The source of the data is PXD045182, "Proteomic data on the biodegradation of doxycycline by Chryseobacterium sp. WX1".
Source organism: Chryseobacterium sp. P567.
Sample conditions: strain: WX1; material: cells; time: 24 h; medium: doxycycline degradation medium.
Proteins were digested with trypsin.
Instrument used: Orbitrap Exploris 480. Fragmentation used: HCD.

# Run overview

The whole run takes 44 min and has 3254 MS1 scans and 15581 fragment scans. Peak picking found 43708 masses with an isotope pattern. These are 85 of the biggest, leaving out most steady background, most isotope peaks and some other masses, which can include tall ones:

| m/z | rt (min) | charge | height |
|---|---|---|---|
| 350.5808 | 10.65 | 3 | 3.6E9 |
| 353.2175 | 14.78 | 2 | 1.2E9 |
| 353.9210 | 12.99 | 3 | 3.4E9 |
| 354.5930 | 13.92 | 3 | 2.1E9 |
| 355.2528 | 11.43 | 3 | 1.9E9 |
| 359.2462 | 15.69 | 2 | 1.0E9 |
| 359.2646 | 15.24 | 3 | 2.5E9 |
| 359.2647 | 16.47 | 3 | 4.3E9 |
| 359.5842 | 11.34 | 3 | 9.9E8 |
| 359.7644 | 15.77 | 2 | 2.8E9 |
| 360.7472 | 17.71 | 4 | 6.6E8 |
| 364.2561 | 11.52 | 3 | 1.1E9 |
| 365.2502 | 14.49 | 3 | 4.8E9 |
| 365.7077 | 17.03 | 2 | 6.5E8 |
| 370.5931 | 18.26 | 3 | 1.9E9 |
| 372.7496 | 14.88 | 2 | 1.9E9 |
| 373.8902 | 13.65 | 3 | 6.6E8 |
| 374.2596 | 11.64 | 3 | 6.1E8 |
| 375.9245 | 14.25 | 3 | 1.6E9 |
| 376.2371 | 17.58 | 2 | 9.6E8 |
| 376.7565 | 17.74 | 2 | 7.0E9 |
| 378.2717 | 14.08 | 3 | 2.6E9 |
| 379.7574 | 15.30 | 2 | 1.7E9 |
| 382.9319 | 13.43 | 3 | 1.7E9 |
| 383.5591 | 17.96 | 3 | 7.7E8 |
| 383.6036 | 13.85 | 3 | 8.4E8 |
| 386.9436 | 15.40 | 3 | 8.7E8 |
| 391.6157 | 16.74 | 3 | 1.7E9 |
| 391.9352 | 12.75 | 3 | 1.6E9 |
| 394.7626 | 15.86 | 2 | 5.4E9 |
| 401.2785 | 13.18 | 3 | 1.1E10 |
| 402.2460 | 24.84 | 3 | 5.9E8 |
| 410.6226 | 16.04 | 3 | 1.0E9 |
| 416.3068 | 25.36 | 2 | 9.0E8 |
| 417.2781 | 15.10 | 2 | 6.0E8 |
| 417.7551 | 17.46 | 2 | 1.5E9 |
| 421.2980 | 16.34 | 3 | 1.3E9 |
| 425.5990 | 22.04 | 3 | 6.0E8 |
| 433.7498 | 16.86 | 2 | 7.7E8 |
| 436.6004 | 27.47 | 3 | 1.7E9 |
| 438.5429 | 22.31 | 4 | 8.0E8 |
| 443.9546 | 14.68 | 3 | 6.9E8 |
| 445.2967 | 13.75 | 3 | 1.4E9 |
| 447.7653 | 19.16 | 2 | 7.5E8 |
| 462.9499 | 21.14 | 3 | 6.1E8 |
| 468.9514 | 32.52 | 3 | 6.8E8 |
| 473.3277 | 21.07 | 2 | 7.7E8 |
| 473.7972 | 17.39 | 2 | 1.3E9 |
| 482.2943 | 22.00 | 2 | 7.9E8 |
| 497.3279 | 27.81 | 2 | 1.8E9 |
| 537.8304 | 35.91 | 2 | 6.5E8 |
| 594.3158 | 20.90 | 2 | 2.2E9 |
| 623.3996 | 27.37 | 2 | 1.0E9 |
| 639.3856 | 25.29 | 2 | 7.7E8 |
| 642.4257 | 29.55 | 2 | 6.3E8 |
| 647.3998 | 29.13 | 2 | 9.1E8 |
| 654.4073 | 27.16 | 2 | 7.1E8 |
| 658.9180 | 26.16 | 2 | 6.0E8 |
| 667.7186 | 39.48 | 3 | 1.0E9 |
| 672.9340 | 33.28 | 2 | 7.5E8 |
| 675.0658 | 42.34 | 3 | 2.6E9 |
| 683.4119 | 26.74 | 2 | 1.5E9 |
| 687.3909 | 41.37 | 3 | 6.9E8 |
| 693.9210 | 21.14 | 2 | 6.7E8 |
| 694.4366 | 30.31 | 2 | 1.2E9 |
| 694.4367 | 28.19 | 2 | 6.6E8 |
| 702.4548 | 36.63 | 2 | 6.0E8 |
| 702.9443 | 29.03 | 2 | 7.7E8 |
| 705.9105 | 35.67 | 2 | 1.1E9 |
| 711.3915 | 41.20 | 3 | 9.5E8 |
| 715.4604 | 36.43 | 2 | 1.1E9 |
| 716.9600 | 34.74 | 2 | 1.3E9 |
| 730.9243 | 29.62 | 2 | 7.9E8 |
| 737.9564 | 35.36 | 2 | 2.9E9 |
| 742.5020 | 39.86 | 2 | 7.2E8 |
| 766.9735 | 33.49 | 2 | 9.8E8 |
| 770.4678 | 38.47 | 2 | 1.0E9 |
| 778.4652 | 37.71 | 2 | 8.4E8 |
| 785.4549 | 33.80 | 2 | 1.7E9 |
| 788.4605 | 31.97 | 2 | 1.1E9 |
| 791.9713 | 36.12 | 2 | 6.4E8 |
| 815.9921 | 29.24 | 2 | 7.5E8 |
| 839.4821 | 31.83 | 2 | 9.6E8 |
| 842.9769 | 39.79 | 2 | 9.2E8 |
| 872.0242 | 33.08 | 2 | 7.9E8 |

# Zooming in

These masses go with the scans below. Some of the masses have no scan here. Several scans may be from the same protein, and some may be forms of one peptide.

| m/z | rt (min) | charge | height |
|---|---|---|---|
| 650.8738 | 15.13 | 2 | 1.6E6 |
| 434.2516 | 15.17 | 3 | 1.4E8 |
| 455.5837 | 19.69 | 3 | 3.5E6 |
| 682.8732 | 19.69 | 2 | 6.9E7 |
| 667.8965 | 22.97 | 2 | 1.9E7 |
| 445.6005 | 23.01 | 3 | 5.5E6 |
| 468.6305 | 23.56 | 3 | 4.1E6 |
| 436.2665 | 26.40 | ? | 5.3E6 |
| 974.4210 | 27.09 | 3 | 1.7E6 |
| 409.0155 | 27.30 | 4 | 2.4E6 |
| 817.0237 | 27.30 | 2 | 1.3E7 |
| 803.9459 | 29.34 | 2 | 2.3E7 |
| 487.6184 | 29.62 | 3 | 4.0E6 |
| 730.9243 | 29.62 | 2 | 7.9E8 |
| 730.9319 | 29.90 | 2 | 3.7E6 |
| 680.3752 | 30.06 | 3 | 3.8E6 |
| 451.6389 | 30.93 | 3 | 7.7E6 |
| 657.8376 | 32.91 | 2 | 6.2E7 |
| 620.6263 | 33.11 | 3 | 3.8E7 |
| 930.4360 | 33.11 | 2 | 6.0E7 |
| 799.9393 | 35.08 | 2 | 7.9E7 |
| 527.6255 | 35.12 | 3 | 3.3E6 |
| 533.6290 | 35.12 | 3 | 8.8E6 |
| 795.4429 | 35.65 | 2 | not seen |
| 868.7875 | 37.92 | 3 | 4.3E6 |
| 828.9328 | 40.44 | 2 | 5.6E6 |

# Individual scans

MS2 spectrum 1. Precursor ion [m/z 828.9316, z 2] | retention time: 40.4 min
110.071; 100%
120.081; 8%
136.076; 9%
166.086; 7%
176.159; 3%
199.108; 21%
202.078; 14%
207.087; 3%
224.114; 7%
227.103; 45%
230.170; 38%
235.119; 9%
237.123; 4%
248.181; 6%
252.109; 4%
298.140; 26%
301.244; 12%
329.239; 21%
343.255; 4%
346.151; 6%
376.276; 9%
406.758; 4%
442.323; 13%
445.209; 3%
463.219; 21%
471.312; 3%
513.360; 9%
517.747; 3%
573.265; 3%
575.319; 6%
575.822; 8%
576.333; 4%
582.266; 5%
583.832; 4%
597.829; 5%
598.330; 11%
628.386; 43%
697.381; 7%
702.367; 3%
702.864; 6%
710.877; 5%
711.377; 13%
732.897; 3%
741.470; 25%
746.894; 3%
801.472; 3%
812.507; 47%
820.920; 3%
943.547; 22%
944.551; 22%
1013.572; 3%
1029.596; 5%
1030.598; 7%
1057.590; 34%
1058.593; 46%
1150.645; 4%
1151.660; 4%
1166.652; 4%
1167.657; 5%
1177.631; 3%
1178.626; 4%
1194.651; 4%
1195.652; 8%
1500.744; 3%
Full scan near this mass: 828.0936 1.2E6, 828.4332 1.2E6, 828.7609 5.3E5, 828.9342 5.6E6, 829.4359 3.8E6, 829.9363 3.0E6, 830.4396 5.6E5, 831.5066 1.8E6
ID: (+229.16)-VLADLAMNHPEAF
Confidence: 99%
Not ruled out: none
Source protein: Large ribosomal subunit protein bL20 (rplT, A0A1Z3W0L1, Chryseobacterium indologenes)
Assigned peaks:
- 166.086: y1
- 237.123: y2
- 463.219: y4
- 329.239: b1
- 442.323: b2
- 513.360: b3
- 628.386: b4
- 741.470: b5
- 812.507: b6
- 943.547: b7
- 1057.590: b8
- 1194.651: b9
- 597.829: b9++
- 710.877: b11++
- 445.209: y4-H2O
- 582.266: y5-H2O
- 1177.631: b9-NH3
- 702.367: b11-NH3++
- 301.244: a1
- 1029.596: a8
- 1166.652: a9
- 199.108: PE-CO internal
- 224.114: NH-CO internal
- 227.103: PE internal
- 235.119: HP internal
- 252.109: NH internal
- 298.140: PEA internal
- 110.071: H immonium
- 120.081: F immonium
- 230.170: cleaved tag
- 944.551: b7 isotope
- 1030.598: a8 isotope
- 1167.657: a9 isotope
- 1178.626: b9-NH3 isotope

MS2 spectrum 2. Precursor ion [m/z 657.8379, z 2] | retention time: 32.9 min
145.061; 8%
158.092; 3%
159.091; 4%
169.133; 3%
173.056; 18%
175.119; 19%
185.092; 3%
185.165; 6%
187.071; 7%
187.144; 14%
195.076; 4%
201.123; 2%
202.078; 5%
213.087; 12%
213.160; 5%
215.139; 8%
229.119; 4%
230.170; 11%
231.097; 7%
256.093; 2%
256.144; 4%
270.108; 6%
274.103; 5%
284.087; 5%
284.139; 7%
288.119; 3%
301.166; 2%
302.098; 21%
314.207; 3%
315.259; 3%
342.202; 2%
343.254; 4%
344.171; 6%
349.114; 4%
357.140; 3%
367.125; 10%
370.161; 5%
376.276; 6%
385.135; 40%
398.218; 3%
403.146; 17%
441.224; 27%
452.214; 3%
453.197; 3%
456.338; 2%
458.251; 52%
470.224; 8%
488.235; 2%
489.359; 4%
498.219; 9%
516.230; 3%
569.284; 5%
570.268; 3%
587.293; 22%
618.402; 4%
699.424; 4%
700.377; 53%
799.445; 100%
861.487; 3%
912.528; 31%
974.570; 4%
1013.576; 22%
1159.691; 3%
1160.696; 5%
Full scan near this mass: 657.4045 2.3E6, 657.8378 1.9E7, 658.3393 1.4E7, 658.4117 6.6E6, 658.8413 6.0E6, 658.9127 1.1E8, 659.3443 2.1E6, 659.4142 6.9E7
ID: DGETIVIEPWR
Confidence: 99%
Not ruled out: none
Source protein: Succinate dehydrogenase/fumarate reductase iron-sulfur subunit (EU348_02090, A0A411DIA9, Chryseobacterium indologenes)
Assigned peaks:
- 175.119: y1
- 458.251: y3
- 587.293: y4
- 700.377: y5
- 799.445: y6
- 912.528: y7
- 1013.576: y8
- 173.056: b2
- 302.098: b3
- 403.146: b4
- 516.230: b5
- 158.092: y1-NH3
- 344.171: y2-NH3
- 441.224: y3-NH3
- 569.284: y4-H2O
- 570.268: y4-NH3
- 284.087: b3-H2O
- 385.135: b4-H2O
- 498.219: b5-H2O
- 145.061: a2
- 274.103: a3
- 488.235: a5
- 185.165: IV-CO internal
- 187.071: GE internal
- 187.144: TI-CO internal
- 213.087: ET-H2O internal
- 213.160: IV internal
- 215.139: TI internal
- 231.097: ET internal
- 256.144: PW-CO internal
- 270.108: GET-H2O internal
- 284.139: PW internal
- 288.119: GET internal
- 314.207: TIV internal
- 342.202: VIE internal
- 159.091: W immonium

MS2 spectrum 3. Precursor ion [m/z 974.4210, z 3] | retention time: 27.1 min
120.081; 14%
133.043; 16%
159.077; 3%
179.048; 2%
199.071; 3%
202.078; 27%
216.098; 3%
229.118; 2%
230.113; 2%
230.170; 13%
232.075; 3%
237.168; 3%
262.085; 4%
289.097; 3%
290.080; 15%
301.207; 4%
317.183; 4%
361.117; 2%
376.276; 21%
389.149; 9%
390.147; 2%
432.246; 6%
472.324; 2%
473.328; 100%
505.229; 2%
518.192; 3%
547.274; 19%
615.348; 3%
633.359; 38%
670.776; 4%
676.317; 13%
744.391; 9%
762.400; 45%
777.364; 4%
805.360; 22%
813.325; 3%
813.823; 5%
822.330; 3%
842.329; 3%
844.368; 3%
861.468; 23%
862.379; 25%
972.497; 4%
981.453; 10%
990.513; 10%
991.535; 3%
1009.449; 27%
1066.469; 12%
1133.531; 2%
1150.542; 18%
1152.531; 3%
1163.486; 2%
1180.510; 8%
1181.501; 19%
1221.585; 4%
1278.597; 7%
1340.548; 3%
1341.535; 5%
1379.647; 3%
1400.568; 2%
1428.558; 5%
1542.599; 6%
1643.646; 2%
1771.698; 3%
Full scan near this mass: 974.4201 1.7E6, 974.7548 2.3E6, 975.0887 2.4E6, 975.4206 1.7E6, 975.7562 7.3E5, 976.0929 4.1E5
ID: (+229.16)-AMDEEGFGN(+0.98)C(+57.02)SNTGAC(+57.02)EVEC(+57.02)PK(+229.16)
Confidence: 65%
Not ruled out: (+229.16)-AMDEEGFGNC(+57.02)SN(+0.98)TGAC(+57.02)EVEC(+57.02)PK(+229.16) (25%)
Same sequence; the site is what is uncertain.
Source protein: Succinate dehydrogenase/fumarate reductase iron-sulfur subunit (EU348_02090, A0A411DIA9, Chryseobacterium indologenes)
Assigned peaks under the best match:
- 376.276: y1
- 473.328: y2
- 237.168: y2++
- 633.359: y3
- 317.183: y3++
- 762.400: y4
- 861.468: y5
- 990.513: y6
- 1150.542: y7
- 1221.585: y8
- 1278.597: y9
- 1379.647: y10
- 301.207: b1
- 432.246: b2
- 547.274: b3
- 676.317: b4
- 805.360: b5
- 862.379: b6
- 1009.449: b7
- 1066.469: b8
- 1181.501: b9
- 1341.535: b10
- 1428.558: b11
- 1542.599: b12
- 1643.646: b13
- 1771.698: b15
- 615.348: y3-H2O
- 744.391: y4-H2O
- 972.497: y6-H2O
- 844.368: b6-H2O
- 1163.486: b9-H2O
- 777.364: a5
- 981.453: a7
- 1400.568: a11
- 159.077: TG internal
- 216.098: NT internal
- 229.118: EV internal
- 230.113: TGA internal
- 232.075: AC(+57.02) internal
- 262.085: C(+57.02)E-CO internal
- 289.097: GAC(+57.02) internal
- 290.080: C(+57.02)E internal
- 361.117: AC(+57.02)E internal
- 389.149: C(+57.02)EV internal
- 518.192: C(+57.02)EVE internal
- 120.081: F immonium
- 133.043: C(cam) immonium
- 230.170: cleaved tag

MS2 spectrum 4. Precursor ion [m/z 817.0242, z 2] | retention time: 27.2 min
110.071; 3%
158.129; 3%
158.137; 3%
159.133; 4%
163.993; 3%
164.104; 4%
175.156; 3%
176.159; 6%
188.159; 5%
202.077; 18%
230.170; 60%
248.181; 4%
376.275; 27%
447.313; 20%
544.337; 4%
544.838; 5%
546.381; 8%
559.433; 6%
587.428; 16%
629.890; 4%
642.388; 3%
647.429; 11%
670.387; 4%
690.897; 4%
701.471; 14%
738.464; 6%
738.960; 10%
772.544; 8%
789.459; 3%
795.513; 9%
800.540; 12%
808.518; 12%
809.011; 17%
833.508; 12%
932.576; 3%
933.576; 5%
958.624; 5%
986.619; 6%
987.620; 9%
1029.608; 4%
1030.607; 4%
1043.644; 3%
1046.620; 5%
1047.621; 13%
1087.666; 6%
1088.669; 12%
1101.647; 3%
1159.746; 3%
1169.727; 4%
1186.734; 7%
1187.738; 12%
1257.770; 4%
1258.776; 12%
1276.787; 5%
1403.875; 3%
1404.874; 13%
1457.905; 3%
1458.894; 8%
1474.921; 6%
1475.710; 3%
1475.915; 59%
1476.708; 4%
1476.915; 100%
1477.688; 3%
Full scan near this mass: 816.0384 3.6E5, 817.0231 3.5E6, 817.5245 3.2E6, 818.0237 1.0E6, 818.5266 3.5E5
ID: (+229.16)-K(+229.16)NVWTVAK(+229.16)
Confidence: 99%
Not ruled out: none
Source protein: Large ribosomal subunit protein bL20 (rplT, A0A1Z3W0L1, Chryseobacterium indologenes)
Assigned peaks:
- 376.275: y1
- 447.313: y2
- 546.381: y3
- 647.429: y4
- 833.508: y5
- 932.576: y6
- 1046.620: y7
- 587.428: b1
- 701.471: b2
- 800.540: b3
- 986.619: b4
- 1087.666: b5
- 544.337: b5++
- 1186.734: b6
- 1257.770: b7
- 559.433: a1
- 772.544: a3
- 958.624: a4
- 230.170: cleaved tag
- 544.838: b5++ isotope

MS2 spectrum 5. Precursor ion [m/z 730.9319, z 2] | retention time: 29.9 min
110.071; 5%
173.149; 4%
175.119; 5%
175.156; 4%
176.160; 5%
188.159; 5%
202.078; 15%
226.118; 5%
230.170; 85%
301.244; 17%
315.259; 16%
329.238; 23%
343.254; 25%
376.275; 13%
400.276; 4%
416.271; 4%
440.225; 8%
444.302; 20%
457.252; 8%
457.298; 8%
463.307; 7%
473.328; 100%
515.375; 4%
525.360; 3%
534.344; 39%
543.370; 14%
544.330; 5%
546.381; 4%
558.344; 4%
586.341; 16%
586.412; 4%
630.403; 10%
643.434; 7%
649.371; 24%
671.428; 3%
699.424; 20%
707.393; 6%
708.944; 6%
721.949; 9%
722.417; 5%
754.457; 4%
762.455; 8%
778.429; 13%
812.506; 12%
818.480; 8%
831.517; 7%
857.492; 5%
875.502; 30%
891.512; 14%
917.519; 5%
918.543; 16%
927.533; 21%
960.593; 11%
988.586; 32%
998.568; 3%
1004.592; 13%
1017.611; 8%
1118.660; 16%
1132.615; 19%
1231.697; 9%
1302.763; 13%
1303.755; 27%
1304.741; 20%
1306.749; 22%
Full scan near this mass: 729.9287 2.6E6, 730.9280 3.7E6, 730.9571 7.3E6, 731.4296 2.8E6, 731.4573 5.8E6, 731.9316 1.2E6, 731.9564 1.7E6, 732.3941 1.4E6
ID: (+229.16)-VSQYALLPQGR
Confidence: 90%
Not ruled out: none
Source protein: Succinate dehydrogenase/fumarate reductase iron-sulfur subunit (EU348_02090, A0A411DIA9, Chryseobacterium indologenes)
Assigned peaks:
- 175.119: y1
- 457.252: y4
- 754.457: y7
- 917.519: y8
- 1132.615: y10
- 329.238: b1
- 416.271: b2
- 544.330: b3
- 707.393: b4
- 778.429: b5
- 891.512: b6
- 1004.592: b7
- 440.225: y4-NH3
- 301.244: a1
- 722.417: precursor-NH3++
- 230.170: cleaved tag

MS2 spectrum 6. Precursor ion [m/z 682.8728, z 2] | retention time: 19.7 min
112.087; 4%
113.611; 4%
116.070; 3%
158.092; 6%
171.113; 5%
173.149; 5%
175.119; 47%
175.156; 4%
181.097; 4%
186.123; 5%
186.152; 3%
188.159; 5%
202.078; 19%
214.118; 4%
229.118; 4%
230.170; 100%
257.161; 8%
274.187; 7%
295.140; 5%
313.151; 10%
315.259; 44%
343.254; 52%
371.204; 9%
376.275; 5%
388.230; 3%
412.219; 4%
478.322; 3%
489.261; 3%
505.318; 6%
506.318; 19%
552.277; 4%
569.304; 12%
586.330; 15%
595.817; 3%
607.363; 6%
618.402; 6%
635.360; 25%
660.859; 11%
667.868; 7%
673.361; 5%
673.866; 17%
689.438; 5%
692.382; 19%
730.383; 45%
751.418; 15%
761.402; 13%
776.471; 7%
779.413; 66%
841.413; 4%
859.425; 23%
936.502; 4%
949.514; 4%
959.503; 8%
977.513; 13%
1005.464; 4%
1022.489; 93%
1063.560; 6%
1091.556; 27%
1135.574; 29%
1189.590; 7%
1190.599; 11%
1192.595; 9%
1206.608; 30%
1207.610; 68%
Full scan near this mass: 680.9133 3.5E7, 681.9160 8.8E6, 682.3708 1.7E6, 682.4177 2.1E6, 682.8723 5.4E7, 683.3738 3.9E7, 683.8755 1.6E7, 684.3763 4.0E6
ID: (+229.16)-IYEGSPTNVR
Confidence: 99%
Not ruled out: none
Source protein: TerD family protein (EU348_14705, A0A411DPV6, Chryseobacterium indologenes)
Assigned peaks:
- 175.119: y1
- 274.187: y2
- 388.230: y3
- 586.330: y5
- 673.361: y6
- 730.383: y7
- 859.425: y8
- 1022.489: y9
- 343.254: b1
- 506.318: b2
- 635.360: b3
- 692.382: b4
- 779.413: b5
- 977.513: b7
- 1091.556: b8
- 158.092: y1-NH3
- 257.161: y2-NH3
- 371.204: y3-NH3
- 569.304: y5-NH3
- 841.413: y8-H2O
- 1005.464: y9-NH3
- 761.402: b5-H2O
- 959.503: b7-H2O
- 315.259: a1
- 478.322: a2
- 607.363: a3
- 751.418: a5
- 949.514: a7
- 1063.560: a8
- 673.866: precursor-H2O++
- 186.123: NV-CO internal
- 214.118: NV internal
- 295.140: PTN-H2O internal
- 313.151: PTN internal
- 412.219: PTNV internal
- 112.087: R-NH3 immonium
- 230.170: cleaved tag

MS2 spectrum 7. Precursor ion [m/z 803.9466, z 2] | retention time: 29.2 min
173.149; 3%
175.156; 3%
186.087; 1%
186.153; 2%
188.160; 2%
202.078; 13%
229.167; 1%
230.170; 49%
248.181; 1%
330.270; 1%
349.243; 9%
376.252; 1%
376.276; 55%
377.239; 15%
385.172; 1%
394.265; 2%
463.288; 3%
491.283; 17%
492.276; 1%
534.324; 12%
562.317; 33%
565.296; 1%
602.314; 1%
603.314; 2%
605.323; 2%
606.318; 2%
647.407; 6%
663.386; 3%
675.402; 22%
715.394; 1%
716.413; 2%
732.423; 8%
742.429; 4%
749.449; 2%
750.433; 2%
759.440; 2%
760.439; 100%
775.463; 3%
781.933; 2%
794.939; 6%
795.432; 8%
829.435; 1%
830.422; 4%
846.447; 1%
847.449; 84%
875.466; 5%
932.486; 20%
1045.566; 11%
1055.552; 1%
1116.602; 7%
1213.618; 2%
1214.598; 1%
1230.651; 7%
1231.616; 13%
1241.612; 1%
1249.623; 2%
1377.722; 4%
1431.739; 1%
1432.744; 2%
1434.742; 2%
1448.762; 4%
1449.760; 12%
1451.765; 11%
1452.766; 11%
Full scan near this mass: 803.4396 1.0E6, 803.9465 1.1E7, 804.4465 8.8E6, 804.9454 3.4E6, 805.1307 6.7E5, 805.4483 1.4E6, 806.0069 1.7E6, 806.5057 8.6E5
ID: (+229.16)-FNAIGDPTADK(+229.16)
Confidence: 99%
Not ruled out: none
Source protein: TerD family protein (EU348_14705, A0A411DPV6, Chryseobacterium indologenes)
Assigned peaks:
- 376.276: y1
- 663.386: y4
- 760.439: y5
- 875.466: y6
- 932.486: y7
- 1230.651: y10
- 377.239: b1
- 491.283: b2
- 562.317: b3
- 675.402: b4
- 732.423: b5
- 847.449: b6
- 1231.616: b10
- 742.429: y5-H2O
- 715.394: b5-NH3
- 829.435: b6-H2O
- 830.422: b6-NH3
- 1214.598: b10-NH3
- 349.243: a1
- 463.288: a2
- 534.324: a3
- 647.407: a4
- 794.939: precursor-H2O++
- 795.432: precursor-NH3++
- 186.087: NA internal
- 385.172: DPTA internal
- 230.170: cleaved tag

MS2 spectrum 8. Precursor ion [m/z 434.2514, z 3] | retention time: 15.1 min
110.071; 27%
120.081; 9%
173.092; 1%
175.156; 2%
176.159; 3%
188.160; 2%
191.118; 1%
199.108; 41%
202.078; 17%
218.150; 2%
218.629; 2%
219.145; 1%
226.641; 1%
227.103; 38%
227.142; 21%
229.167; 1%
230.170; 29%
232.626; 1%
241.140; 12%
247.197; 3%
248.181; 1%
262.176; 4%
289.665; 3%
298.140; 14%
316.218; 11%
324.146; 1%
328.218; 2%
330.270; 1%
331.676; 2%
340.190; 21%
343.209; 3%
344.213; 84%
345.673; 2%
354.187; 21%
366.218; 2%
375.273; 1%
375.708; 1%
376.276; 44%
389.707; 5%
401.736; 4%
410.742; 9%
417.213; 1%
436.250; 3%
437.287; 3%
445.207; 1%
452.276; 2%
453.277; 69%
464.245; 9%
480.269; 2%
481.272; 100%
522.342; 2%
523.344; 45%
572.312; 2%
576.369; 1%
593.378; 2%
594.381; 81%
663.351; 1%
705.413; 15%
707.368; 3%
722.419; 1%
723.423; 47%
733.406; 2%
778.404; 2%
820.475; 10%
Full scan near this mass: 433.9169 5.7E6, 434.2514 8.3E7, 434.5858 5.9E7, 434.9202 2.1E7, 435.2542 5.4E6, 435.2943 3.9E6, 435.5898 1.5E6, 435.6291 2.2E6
ID: (+229.16)-NHPEAFK(+229.16)
Confidence: 99%
Not ruled out: none
Source protein: Large ribosomal subunit protein bL20 (rplT, A0A1Z3W0L1, Chryseobacterium indologenes)
Assigned peaks:
- 376.276: y1
- 523.344: y2
- 262.176: y2++
- 594.381: y3
- 723.423: y4
- 820.475: y5
- 410.742: y5++
- 344.213: b1
- 481.272: b2
- 241.140: b2++
- 289.665: b3++
- 707.368: b4
- 354.187: b4++
- 778.404: b5
- 389.707: b5++
- 576.369: y3-H2O
- 705.413: y4-H2O
- 401.736: y5-H2O++
- 464.245: b2-NH3
- 232.626: b2-NH3++
- 345.673: b4-NH3++
- 316.218: a1
- 453.277: a2
- 199.108: PE-CO internal
- 227.103: PE internal
- 298.140: PEA internal
- 445.207: PEAF internal
- 110.071: H immonium
- 120.081: F immonium
- 230.170: cleaved tag

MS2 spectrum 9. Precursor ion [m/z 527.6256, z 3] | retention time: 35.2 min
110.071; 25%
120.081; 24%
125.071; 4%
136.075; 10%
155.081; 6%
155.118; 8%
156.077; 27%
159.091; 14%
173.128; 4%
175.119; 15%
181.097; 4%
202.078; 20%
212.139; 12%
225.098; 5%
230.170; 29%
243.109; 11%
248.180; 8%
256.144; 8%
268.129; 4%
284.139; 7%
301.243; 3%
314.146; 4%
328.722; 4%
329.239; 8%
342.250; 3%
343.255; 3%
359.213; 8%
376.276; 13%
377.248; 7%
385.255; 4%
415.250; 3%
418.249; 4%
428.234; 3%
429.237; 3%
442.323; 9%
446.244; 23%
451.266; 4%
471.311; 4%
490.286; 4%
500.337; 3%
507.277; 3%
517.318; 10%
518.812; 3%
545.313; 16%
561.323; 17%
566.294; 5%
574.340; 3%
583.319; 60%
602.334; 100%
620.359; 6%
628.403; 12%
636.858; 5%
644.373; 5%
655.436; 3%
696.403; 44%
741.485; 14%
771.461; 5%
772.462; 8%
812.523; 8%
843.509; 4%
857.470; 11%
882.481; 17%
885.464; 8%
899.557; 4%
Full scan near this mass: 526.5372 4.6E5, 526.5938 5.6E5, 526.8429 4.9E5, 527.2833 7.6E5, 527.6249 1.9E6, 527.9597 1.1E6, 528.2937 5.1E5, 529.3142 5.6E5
ID: (+229.16)-ESVGPWLDT(-18.01)PIR
Confidence: 85%
Not ruled out: none
Source protein: Uroporphyrinogen decarboxylase (hemE, A0AAD0Z1J4, Chryseobacterium indologenes)
Assigned peaks:
- 175.119: y1
- 385.255: y3
- 583.319: y5
- 696.403: y6
- 882.481: y7
- 359.213: b1
- 446.244: b2
- 545.313: b3
- 602.334: b4
- 885.464: b6
- 451.266: y4-NH3
- 566.294: y5-NH3
- 428.234: b2-H2O
- 418.249: a2
- 517.318: a3
- 574.340: a4
- 857.470: a6
- 155.081: GP internal
- 181.097: T(-18.01)P internal
- 256.144: PW-CO internal
- 284.139: PW internal
- 159.091: W immonium
- 230.170: cleaved tag

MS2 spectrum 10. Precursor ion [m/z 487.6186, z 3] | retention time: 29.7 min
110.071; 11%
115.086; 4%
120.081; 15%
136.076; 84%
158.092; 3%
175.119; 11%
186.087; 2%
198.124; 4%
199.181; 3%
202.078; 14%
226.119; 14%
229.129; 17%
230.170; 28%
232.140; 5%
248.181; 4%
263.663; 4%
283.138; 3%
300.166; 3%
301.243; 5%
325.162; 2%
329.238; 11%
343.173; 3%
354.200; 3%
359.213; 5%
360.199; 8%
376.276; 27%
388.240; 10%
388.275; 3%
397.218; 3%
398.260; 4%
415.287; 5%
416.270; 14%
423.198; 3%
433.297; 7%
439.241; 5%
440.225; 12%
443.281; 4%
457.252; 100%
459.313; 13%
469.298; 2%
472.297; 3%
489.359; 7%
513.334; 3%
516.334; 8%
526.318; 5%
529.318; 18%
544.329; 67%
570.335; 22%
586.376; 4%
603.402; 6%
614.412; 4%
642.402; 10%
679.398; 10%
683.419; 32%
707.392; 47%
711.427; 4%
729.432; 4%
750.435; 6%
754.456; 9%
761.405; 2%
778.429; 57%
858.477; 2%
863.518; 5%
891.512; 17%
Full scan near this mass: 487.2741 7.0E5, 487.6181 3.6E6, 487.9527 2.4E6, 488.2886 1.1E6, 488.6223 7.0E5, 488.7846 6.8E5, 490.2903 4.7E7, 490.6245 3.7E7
Same neutral mass as scan 5, at another charge and at about the same time. The peaks in common include scan 5's b2, b3, b4, b5, b6, y1, y4 and y7.
ID: (+229.16)-VSQYALLPQGR
Confidence: 99%
Not ruled out: none
Source protein: Succinate dehydrogenase/fumarate reductase iron-sulfur subunit (EU348_02090, A0A411DIA9, Chryseobacterium indologenes)
Assigned peaks:
- 175.119: y1
- 232.140: y2
- 360.199: y3
- 457.252: y4
- 229.129: y4++
- 570.335: y5
- 683.419: y6
- 754.456: y7
- 329.238: b1
- 416.270: b2
- 544.329: b3
- 707.392: b4
- 778.429: b5
- 891.512: b6
- 158.092: y1-NH3
- 343.173: y3-NH3
- 439.241: y4-H2O
- 440.225: y4-NH3
- 398.260: b2-H2O
- 526.318: b3-H2O
- 761.405: b5-NH3
- 301.243: a1
- 388.275: a2
- 516.334: a3
- 679.398: a4
- 750.435: a5
- 863.518: a6
- 186.087: QG internal
- 198.124: PQ-CO internal
- 226.119: PQ internal
- 283.138: PQG internal
- 136.076: Y immonium
- 230.170: cleaved tag

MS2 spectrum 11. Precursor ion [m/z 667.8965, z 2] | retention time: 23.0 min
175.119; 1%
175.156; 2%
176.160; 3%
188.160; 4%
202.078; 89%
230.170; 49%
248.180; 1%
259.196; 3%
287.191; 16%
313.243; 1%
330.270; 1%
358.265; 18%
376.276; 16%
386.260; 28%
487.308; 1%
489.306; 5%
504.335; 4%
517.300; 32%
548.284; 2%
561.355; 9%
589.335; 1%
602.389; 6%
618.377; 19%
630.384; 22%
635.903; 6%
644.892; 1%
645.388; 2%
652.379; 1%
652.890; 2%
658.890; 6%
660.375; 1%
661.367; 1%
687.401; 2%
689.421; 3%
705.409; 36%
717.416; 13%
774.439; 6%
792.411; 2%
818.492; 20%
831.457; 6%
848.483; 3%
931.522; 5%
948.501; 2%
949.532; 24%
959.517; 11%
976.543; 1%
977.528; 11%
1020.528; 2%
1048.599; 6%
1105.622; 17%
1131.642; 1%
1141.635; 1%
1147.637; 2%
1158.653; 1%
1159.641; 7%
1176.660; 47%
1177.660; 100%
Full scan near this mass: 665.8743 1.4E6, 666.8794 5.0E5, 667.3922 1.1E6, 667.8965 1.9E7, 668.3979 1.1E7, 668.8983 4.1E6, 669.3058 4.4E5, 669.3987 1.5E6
ID: (+229.16)-GVMLSGGQK(+229.16)
Confidence: 99%
Not ruled out: none
Source protein: ABC transporter ATP-binding protein (EG352_12650, A0AAD1DW51, Chryseobacterium indologenes)
Assigned peaks:
- 376.276: y1
- 504.335: y2
- 561.355: y3
- 618.377: y4
- 705.409: y5
- 818.492: y6
- 949.532: y7
- 1048.599: y8
- 287.191: b1
- 386.260: b2
- 517.300: b3
- 630.384: b4
- 717.416: b5
- 774.439: b6
- 831.457: b7
- 959.517: b8
- 487.308: y2-NH3
- 687.401: y5-H2O
- 931.522: y7-H2O
- 259.196: a1
- 358.265: a2
- 489.306: a3
- 602.389: a4
- 689.421: a5
- 658.890: precursor-H2O++
- 230.170: cleaved tag

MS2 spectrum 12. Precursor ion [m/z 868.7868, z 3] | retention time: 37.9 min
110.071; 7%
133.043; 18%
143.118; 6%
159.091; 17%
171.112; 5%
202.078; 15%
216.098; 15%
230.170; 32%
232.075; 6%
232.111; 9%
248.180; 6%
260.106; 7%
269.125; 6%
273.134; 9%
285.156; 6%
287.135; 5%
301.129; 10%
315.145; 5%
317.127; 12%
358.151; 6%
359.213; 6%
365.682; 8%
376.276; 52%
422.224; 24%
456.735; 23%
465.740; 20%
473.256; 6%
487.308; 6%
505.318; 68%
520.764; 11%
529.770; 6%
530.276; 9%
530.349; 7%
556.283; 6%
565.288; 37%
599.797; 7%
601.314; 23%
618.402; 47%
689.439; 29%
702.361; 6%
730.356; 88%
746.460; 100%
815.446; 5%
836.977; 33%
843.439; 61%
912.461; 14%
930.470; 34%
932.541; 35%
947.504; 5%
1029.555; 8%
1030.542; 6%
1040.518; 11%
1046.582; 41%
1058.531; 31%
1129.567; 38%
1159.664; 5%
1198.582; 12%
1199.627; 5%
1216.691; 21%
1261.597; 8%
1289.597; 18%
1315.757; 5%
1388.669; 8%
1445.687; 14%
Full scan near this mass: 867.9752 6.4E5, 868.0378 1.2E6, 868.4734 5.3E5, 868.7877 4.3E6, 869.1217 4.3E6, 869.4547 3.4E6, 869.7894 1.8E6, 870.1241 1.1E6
ID: (+229.16)-ENGAELSQAC(+57.02)VGINWGAIEK(+229.16)
Confidence: 99%
Not ruled out: none
Source protein: TerD family protein (EU348_14705, A0A411DPV6, Chryseobacterium indologenes)
Assigned peaks:
- 376.276: y1
- 505.318: y2
- 618.402: y3
- 689.439: y4
- 746.460: y5
- 932.541: y6
- 1046.582: y7
- 1159.664: y8
- 1216.691: y9
- 1315.757: y10
- 359.213: b1
- 473.256: b2
- 530.276: b3
- 601.314: b4
- 730.356: b5
- 843.439: b6
- 930.470: b7
- 1058.531: b8
- 1129.567: b9
- 1289.597: b10
- 1388.669: b11
- 1445.687: b12
- 487.308: y2-H2O
- 1029.555: y7-NH3
- 912.461: b7-H2O
- 1040.518: b8-H2O
- 702.361: a5
- 815.446: a6
- 1030.542: a8
- 1261.597: a10
- 143.118: GI-CO internal
- 171.112: GI internal
- 216.098: SQ internal
- 232.075: AC(+57.02) internal
- 232.111: C(+57.02)V-CO internal
- 260.106: C(+57.02)V internal
- 269.125: SQA-H2O internal
- 273.134: NW-CO internal
- 285.156: GIN internal
- 287.135: SQA internal
- 301.129: NW internal
- 315.145: WGA internal
- 317.127: C(+57.02)VG internal
- 358.151: NWG internal
- 133.043: C(cam) immonium
- 159.091: W immonium
- 230.170: cleaved tag

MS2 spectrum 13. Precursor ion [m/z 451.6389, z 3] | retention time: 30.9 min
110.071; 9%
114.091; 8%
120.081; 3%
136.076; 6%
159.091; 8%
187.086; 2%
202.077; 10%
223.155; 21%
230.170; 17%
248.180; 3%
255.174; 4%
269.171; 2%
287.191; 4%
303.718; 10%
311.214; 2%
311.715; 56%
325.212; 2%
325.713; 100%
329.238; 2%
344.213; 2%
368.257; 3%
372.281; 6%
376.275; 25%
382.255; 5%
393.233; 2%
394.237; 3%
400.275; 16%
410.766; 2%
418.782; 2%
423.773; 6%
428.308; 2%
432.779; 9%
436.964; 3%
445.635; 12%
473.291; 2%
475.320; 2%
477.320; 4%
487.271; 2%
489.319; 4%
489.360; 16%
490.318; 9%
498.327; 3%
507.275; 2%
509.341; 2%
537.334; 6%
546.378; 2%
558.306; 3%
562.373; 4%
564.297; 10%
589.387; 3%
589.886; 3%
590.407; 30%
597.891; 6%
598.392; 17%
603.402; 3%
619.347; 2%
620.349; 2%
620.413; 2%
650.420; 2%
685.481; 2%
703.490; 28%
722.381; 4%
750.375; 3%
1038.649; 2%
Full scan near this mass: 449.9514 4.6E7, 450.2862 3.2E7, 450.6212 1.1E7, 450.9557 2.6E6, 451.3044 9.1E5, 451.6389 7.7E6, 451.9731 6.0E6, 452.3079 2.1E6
ID: (+229.16)-GLHLTLK(+229.16)I
Confidence: 85%
Not ruled out: none
Source protein: Succinate dehydrogenase/fumarate reductase iron-sulfur subunit (EU348_02090, A0A411DIA9, Chryseobacterium indologenes)
Assigned peaks:
- 489.360: y2
- 703.490: y4
- 477.320: y6++
- 287.191: b1
- 400.275: b2
- 537.334: b3
- 269.171: b3++
- 650.420: b4
- 325.713: b4++
- 432.779: b6++
- 114.091: y1-H2O
- 685.481: y4-H2O
- 423.773: b6-H2O++
- 372.281: a2
- 509.341: a3
- 445.635: precursor-H2O+++
- 110.071: H immonium
- 230.170: cleaved tag

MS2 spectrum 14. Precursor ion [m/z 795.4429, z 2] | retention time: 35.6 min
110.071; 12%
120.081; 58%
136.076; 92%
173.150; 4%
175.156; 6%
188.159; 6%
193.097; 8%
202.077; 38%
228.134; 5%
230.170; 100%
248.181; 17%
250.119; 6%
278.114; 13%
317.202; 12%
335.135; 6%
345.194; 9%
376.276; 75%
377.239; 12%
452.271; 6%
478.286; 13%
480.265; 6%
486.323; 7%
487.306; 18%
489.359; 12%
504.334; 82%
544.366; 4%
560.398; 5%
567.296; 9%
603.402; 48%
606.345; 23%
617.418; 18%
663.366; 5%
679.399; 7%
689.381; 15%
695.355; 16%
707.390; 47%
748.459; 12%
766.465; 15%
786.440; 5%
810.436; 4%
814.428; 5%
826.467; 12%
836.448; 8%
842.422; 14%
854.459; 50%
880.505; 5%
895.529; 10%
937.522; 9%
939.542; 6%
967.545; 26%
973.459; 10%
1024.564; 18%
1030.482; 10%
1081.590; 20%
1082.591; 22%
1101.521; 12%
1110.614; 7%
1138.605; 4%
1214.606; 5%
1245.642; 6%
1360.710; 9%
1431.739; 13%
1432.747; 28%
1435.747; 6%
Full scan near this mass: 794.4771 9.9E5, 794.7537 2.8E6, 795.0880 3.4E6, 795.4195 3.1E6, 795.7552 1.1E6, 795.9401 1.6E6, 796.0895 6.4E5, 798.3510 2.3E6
ID: (+229.16)-SYSQFMGALK(+229.16)
Confidence: 99%
Not ruled out: none
Source protein: Large ribosomal subunit protein bL20 (rplT, A0A1Z3W0L1, Chryseobacterium indologenes)
Assigned peaks:
- 376.276: y1
- 489.359: y2
- 560.398: y3
- 617.418: y4
- 748.459: y5
- 895.529: y6
- 1110.614: y8
- 317.202: b1
- 480.265: b2
- 567.296: b3
- 695.355: b4
- 842.422: b5
- 973.459: b6
- 1030.482: b7
- 1101.521: b8
- 1214.606: b9
- 452.271: a2
- 814.428: a5
- 786.440: precursor-H2O++
- 120.081: F immonium
- 136.076: Y immonium
- 230.170: cleaved tag

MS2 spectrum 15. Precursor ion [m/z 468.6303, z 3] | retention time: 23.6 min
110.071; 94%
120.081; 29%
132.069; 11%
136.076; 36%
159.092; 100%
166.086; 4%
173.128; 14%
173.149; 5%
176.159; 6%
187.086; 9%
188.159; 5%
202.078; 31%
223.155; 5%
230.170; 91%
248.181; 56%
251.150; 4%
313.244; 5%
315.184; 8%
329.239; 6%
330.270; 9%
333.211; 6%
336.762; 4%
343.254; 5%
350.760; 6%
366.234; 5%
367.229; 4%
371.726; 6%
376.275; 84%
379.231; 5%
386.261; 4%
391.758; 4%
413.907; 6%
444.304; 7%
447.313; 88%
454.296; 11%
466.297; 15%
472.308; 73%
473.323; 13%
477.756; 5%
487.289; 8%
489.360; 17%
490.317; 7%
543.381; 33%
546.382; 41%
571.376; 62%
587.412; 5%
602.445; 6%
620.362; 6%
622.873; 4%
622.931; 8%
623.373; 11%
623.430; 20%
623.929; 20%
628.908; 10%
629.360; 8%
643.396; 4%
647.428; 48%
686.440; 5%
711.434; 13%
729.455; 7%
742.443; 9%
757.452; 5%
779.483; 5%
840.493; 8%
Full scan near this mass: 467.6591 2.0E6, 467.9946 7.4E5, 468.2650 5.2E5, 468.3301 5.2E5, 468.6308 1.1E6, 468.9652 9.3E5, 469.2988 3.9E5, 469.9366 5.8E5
Against scan 4, the neutral mass is about 229.16 Da lighter. Shared peaks include that scan's y1, y2, y3 and y4. Shifted by that mass: scan 4's b2 to 472.308, b3 to 571.376, b4 to 757.452.
ID: K(+229.16)NVWTVAK(+229.16)
Confidence: 85%
Not ruled out: (+229.16)-KNVWTVAK(+229.16) (5%)
Same sequence; the site is what is uncertain.
Source protein: Large ribosomal subunit protein bL20 (rplT, A0A1Z3W0L1, Chryseobacterium indologenes)
Assigned peaks under the best match:
- 376.275: y1
- 447.313: y2
- 546.382: y3
- 647.428: y4
- 472.308: b2
- 571.376: b3
- 757.452: b4
- 379.231: b4++
- 454.296: b2-H2O
- 840.493: b5-H2O
- 330.270: a1
- 543.381: a3
- 159.092: W immonium
- 230.170: cleaved tag

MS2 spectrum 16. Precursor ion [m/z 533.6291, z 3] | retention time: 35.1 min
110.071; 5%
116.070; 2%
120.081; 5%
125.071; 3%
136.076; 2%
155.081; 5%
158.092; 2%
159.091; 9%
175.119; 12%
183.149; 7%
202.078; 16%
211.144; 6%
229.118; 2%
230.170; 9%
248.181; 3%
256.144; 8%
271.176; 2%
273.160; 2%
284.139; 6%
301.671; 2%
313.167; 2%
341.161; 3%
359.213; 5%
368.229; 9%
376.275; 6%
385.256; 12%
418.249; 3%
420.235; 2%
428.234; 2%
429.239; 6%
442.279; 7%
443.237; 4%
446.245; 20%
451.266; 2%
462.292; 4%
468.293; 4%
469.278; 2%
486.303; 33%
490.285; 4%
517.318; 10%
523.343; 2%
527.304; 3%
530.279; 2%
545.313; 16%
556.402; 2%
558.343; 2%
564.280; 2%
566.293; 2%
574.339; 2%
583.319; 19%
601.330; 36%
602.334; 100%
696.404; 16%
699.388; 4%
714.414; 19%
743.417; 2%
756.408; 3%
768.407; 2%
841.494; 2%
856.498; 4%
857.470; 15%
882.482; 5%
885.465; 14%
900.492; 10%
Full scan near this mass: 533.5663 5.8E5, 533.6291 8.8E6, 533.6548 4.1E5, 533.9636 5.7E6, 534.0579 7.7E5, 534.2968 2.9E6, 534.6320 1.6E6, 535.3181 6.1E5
Compared with scan 9, this peptide measures about 18.01 Da heavier. The peaks in common include that scan's b1, b2, b3, b4, b6, y1 and y3. Shifted by that mass: scan 9's y5 to 601.330, y6 to 714.414, y7 to 900.492.
ID: (+229.16)-ESVGPWLDTPIR
Confidence: 99%
Not ruled out: none
Source protein: Uroporphyrinogen decarboxylase (hemE, A0AAD0Z1J4, Chryseobacterium indologenes)
Assigned peaks:
- 175.119: y1
- 385.256: y3
- 486.303: y4
- 601.330: y5
- 714.414: y6
- 900.492: y7
- 359.213: b1
- 446.245: b2
- 545.313: b3
- 602.334: b4
- 699.388: b5
- 885.465: b6
- 158.092: y1-NH3
- 271.176: y2-NH3
- 368.229: y3-NH3
- 468.293: y4-H2O
- 469.278: y4-NH3
- 583.319: y5-H2O
- 696.404: y6-H2O
- 882.482: y7-H2O
- 428.234: b2-H2O
- 527.304: b3-H2O
- 418.249: a2
- 517.318: a3
- 574.339: a4
- 857.470: a6
- 155.081: GP internal
- 183.149: PI-CO internal
- 211.144: PI internal
- 229.118: LD internal
- 256.144: PW-CO internal
- 284.139: PW internal
- 341.161: GPW internal
- 159.091: W immonium
- 230.170: cleaved tag

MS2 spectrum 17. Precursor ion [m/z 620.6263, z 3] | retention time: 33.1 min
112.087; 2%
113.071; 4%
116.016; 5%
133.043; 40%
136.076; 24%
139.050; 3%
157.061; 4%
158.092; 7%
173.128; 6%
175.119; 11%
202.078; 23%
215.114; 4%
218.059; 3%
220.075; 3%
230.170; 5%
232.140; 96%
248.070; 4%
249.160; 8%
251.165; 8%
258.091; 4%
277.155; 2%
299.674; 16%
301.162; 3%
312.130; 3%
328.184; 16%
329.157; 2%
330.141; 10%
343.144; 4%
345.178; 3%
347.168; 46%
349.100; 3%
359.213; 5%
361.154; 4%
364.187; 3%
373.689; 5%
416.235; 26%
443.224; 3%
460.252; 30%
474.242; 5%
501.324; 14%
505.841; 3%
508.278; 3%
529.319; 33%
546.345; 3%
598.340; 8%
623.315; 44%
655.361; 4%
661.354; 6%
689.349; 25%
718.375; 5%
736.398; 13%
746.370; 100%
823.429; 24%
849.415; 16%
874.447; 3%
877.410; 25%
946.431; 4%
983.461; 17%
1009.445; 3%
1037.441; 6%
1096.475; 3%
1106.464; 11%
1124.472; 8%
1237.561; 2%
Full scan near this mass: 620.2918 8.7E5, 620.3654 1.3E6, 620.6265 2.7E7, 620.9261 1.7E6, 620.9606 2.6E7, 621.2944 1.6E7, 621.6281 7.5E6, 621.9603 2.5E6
ID: (+229.16)-EGIC(+57.02)GMC(+57.02)SLYIN(+0.98)GR
Confidence: 99%
Not ruled out: none
Source protein: Succinate dehydrogenase/fumarate reductase iron-sulfur subunit (EU348_02090, A0A411DIA9, Chryseobacterium indologenes)
Assigned peaks:
- 175.119: y1
- 232.140: y2
- 347.168: y3
- 460.252: y4
- 623.315: y5
- 736.398: y6
- 823.429: y7
- 983.461: y8
- 359.213: b1
- 416.235: b2
- 529.319: b3
- 689.349: b4
- 746.370: b5
- 877.410: b6
- 1037.441: b7
- 1124.472: b8
- 1237.561: b9
- 158.092: y1-NH3
- 215.114: y2-NH3
- 329.157: y3-H2O
- 330.141: y3-NH3
- 443.224: y4-NH3
- 1106.464: b8-H2O
- 501.324: a3
- 661.354: a4
- 718.375: a5
- 849.415: a6
- 1009.445: a7
- 1096.475: a8
- 218.059: C(+57.02)G internal
- 220.075: C(+57.02)S-CO internal
- 248.070: C(+57.02)S internal
- 249.160: LY-CO internal
- 277.155: LY internal
- 343.144: C(+57.02)SL-H2O internal
- 349.100: C(+57.02)GM internal
- 361.154: C(+57.02)SL internal
- 364.187: SLY internal
- 112.087: R-NH3 immonium
- 133.043: C(cam) immonium
- 136.076: Y immonium
- 230.170: cleaved tag

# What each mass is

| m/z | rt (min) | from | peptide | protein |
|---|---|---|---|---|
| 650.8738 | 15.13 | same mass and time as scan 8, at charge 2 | (+229.16)-NHPEAFK(+229.16) | rplT |
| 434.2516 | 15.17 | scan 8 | (+229.16)-NHPEAFK(+229.16) | rplT |
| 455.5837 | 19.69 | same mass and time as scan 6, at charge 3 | (+229.16)-IYEGSPTNVR | TerD family protein (A0A411DPV6) |
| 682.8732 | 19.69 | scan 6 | (+229.16)-IYEGSPTNVR | TerD family protein (A0A411DPV6) |
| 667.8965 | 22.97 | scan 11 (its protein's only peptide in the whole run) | (+229.16)-GVMLSGGQK(+229.16) | ABC transporter ATP-binding protein (A0AAD1DW51) (rests on one peptide) |
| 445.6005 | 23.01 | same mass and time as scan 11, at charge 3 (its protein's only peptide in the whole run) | (+229.16)-GVMLSGGQK(+229.16) | ABC transporter ATP-binding protein (A0AAD1DW51) (rests on one peptide) |
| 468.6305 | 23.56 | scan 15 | K(+229.16)NVWTVAK(+229.16) (site uncertain) | rplT |
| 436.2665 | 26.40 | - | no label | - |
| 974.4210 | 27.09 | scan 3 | (+229.16)-AMDEEGFGN(+0.98)C(+57.02)SNTGAC(+57.02)EVEC(+57.02)PK(+229.16) (site uncertain) | Succinate dehydrogenase/fumarate reductase iron-sulfur subunit (A0A411DIA9) |
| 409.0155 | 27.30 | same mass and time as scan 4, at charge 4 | (+229.16)-K(+229.16)NVWTVAK(+229.16) | rplT |
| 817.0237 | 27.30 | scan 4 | (+229.16)-K(+229.16)NVWTVAK(+229.16) | rplT |
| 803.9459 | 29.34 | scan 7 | (+229.16)-FNAIGDPTADK(+229.16) | TerD family protein (A0A411DPV6) |
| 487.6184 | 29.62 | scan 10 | (+229.16)-VSQYALLPQGR | Succinate dehydrogenase/fumarate reductase iron-sulfur subunit (A0A411DIA9) |
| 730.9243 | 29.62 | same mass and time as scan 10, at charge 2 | (+229.16)-VSQYALLPQGR | Succinate dehydrogenase/fumarate reductase iron-sulfur subunit (A0A411DIA9) |
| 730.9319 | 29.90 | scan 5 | (+229.16)-VSQYALLPQGR | Succinate dehydrogenase/fumarate reductase iron-sulfur subunit (A0A411DIA9) |
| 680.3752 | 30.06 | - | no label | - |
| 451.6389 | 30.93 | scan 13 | (+229.16)-GLHLTLK(+229.16)I | Succinate dehydrogenase/fumarate reductase iron-sulfur subunit (A0A411DIA9) |
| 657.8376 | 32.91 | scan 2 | DGETIVIEPWR | Succinate dehydrogenase/fumarate reductase iron-sulfur subunit (A0A411DIA9) |
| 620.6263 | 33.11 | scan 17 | (+229.16)-EGIC(+57.02)GMC(+57.02)SLYIN(+0.98)GR | Succinate dehydrogenase/fumarate reductase iron-sulfur subunit (A0A411DIA9) |
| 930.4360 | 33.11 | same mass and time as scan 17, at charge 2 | (+229.16)-EGIC(+57.02)GMC(+57.02)SLYIN(+0.98)GR | Succinate dehydrogenase/fumarate reductase iron-sulfur subunit (A0A411DIA9) |
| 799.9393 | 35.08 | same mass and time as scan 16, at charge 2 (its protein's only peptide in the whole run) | (+229.16)-ESVGPWLDTPIR | hemE (rests on one peptide) |
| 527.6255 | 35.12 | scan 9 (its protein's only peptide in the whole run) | (+229.16)-ESVGPWLDT(-18.01)PIR | hemE (rests on one peptide) |
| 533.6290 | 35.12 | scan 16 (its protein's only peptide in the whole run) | (+229.16)-ESVGPWLDTPIR | hemE (rests on one peptide) |
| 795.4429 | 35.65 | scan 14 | (+229.16)-SYSQFMGALK(+229.16) | rplT |
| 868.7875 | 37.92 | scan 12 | (+229.16)-ENGAELSQAC(+57.02)VGINWGAIEK(+229.16) | TerD family protein (A0A411DPV6) |
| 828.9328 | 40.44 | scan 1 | (+229.16)-VLADLAMNHPEAF | rplT |

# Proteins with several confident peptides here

- Scans 1, 4, 8, 14 and 15: 4 peptides of Large ribosomal subunit protein bL20 (rplT, A0A1Z3W0L1, Chryseobacterium indologenes). These scans cover residues 29-36, 75-84 and 94-107 of its 114 residues.
- Scans 2, 3, 5, 10, 13 and 17: 5 peptides of Succinate dehydrogenase/fumarate reductase iron-sulfur subunit (EU348_02090, A0A411DIA9, Chryseobacterium indologenes). These scans cover residues 6-13, 66-79, 99-109, 189-199 and 212-233 of its 255 residues.
- Scans 6, 7 and 12: 3 peptides of TerD family protein (EU348_14705, A0A411DPV6, Chryseobacterium indologenes). These scans cover residues 16-35, 135-144 and 178-188 of its 202 residues.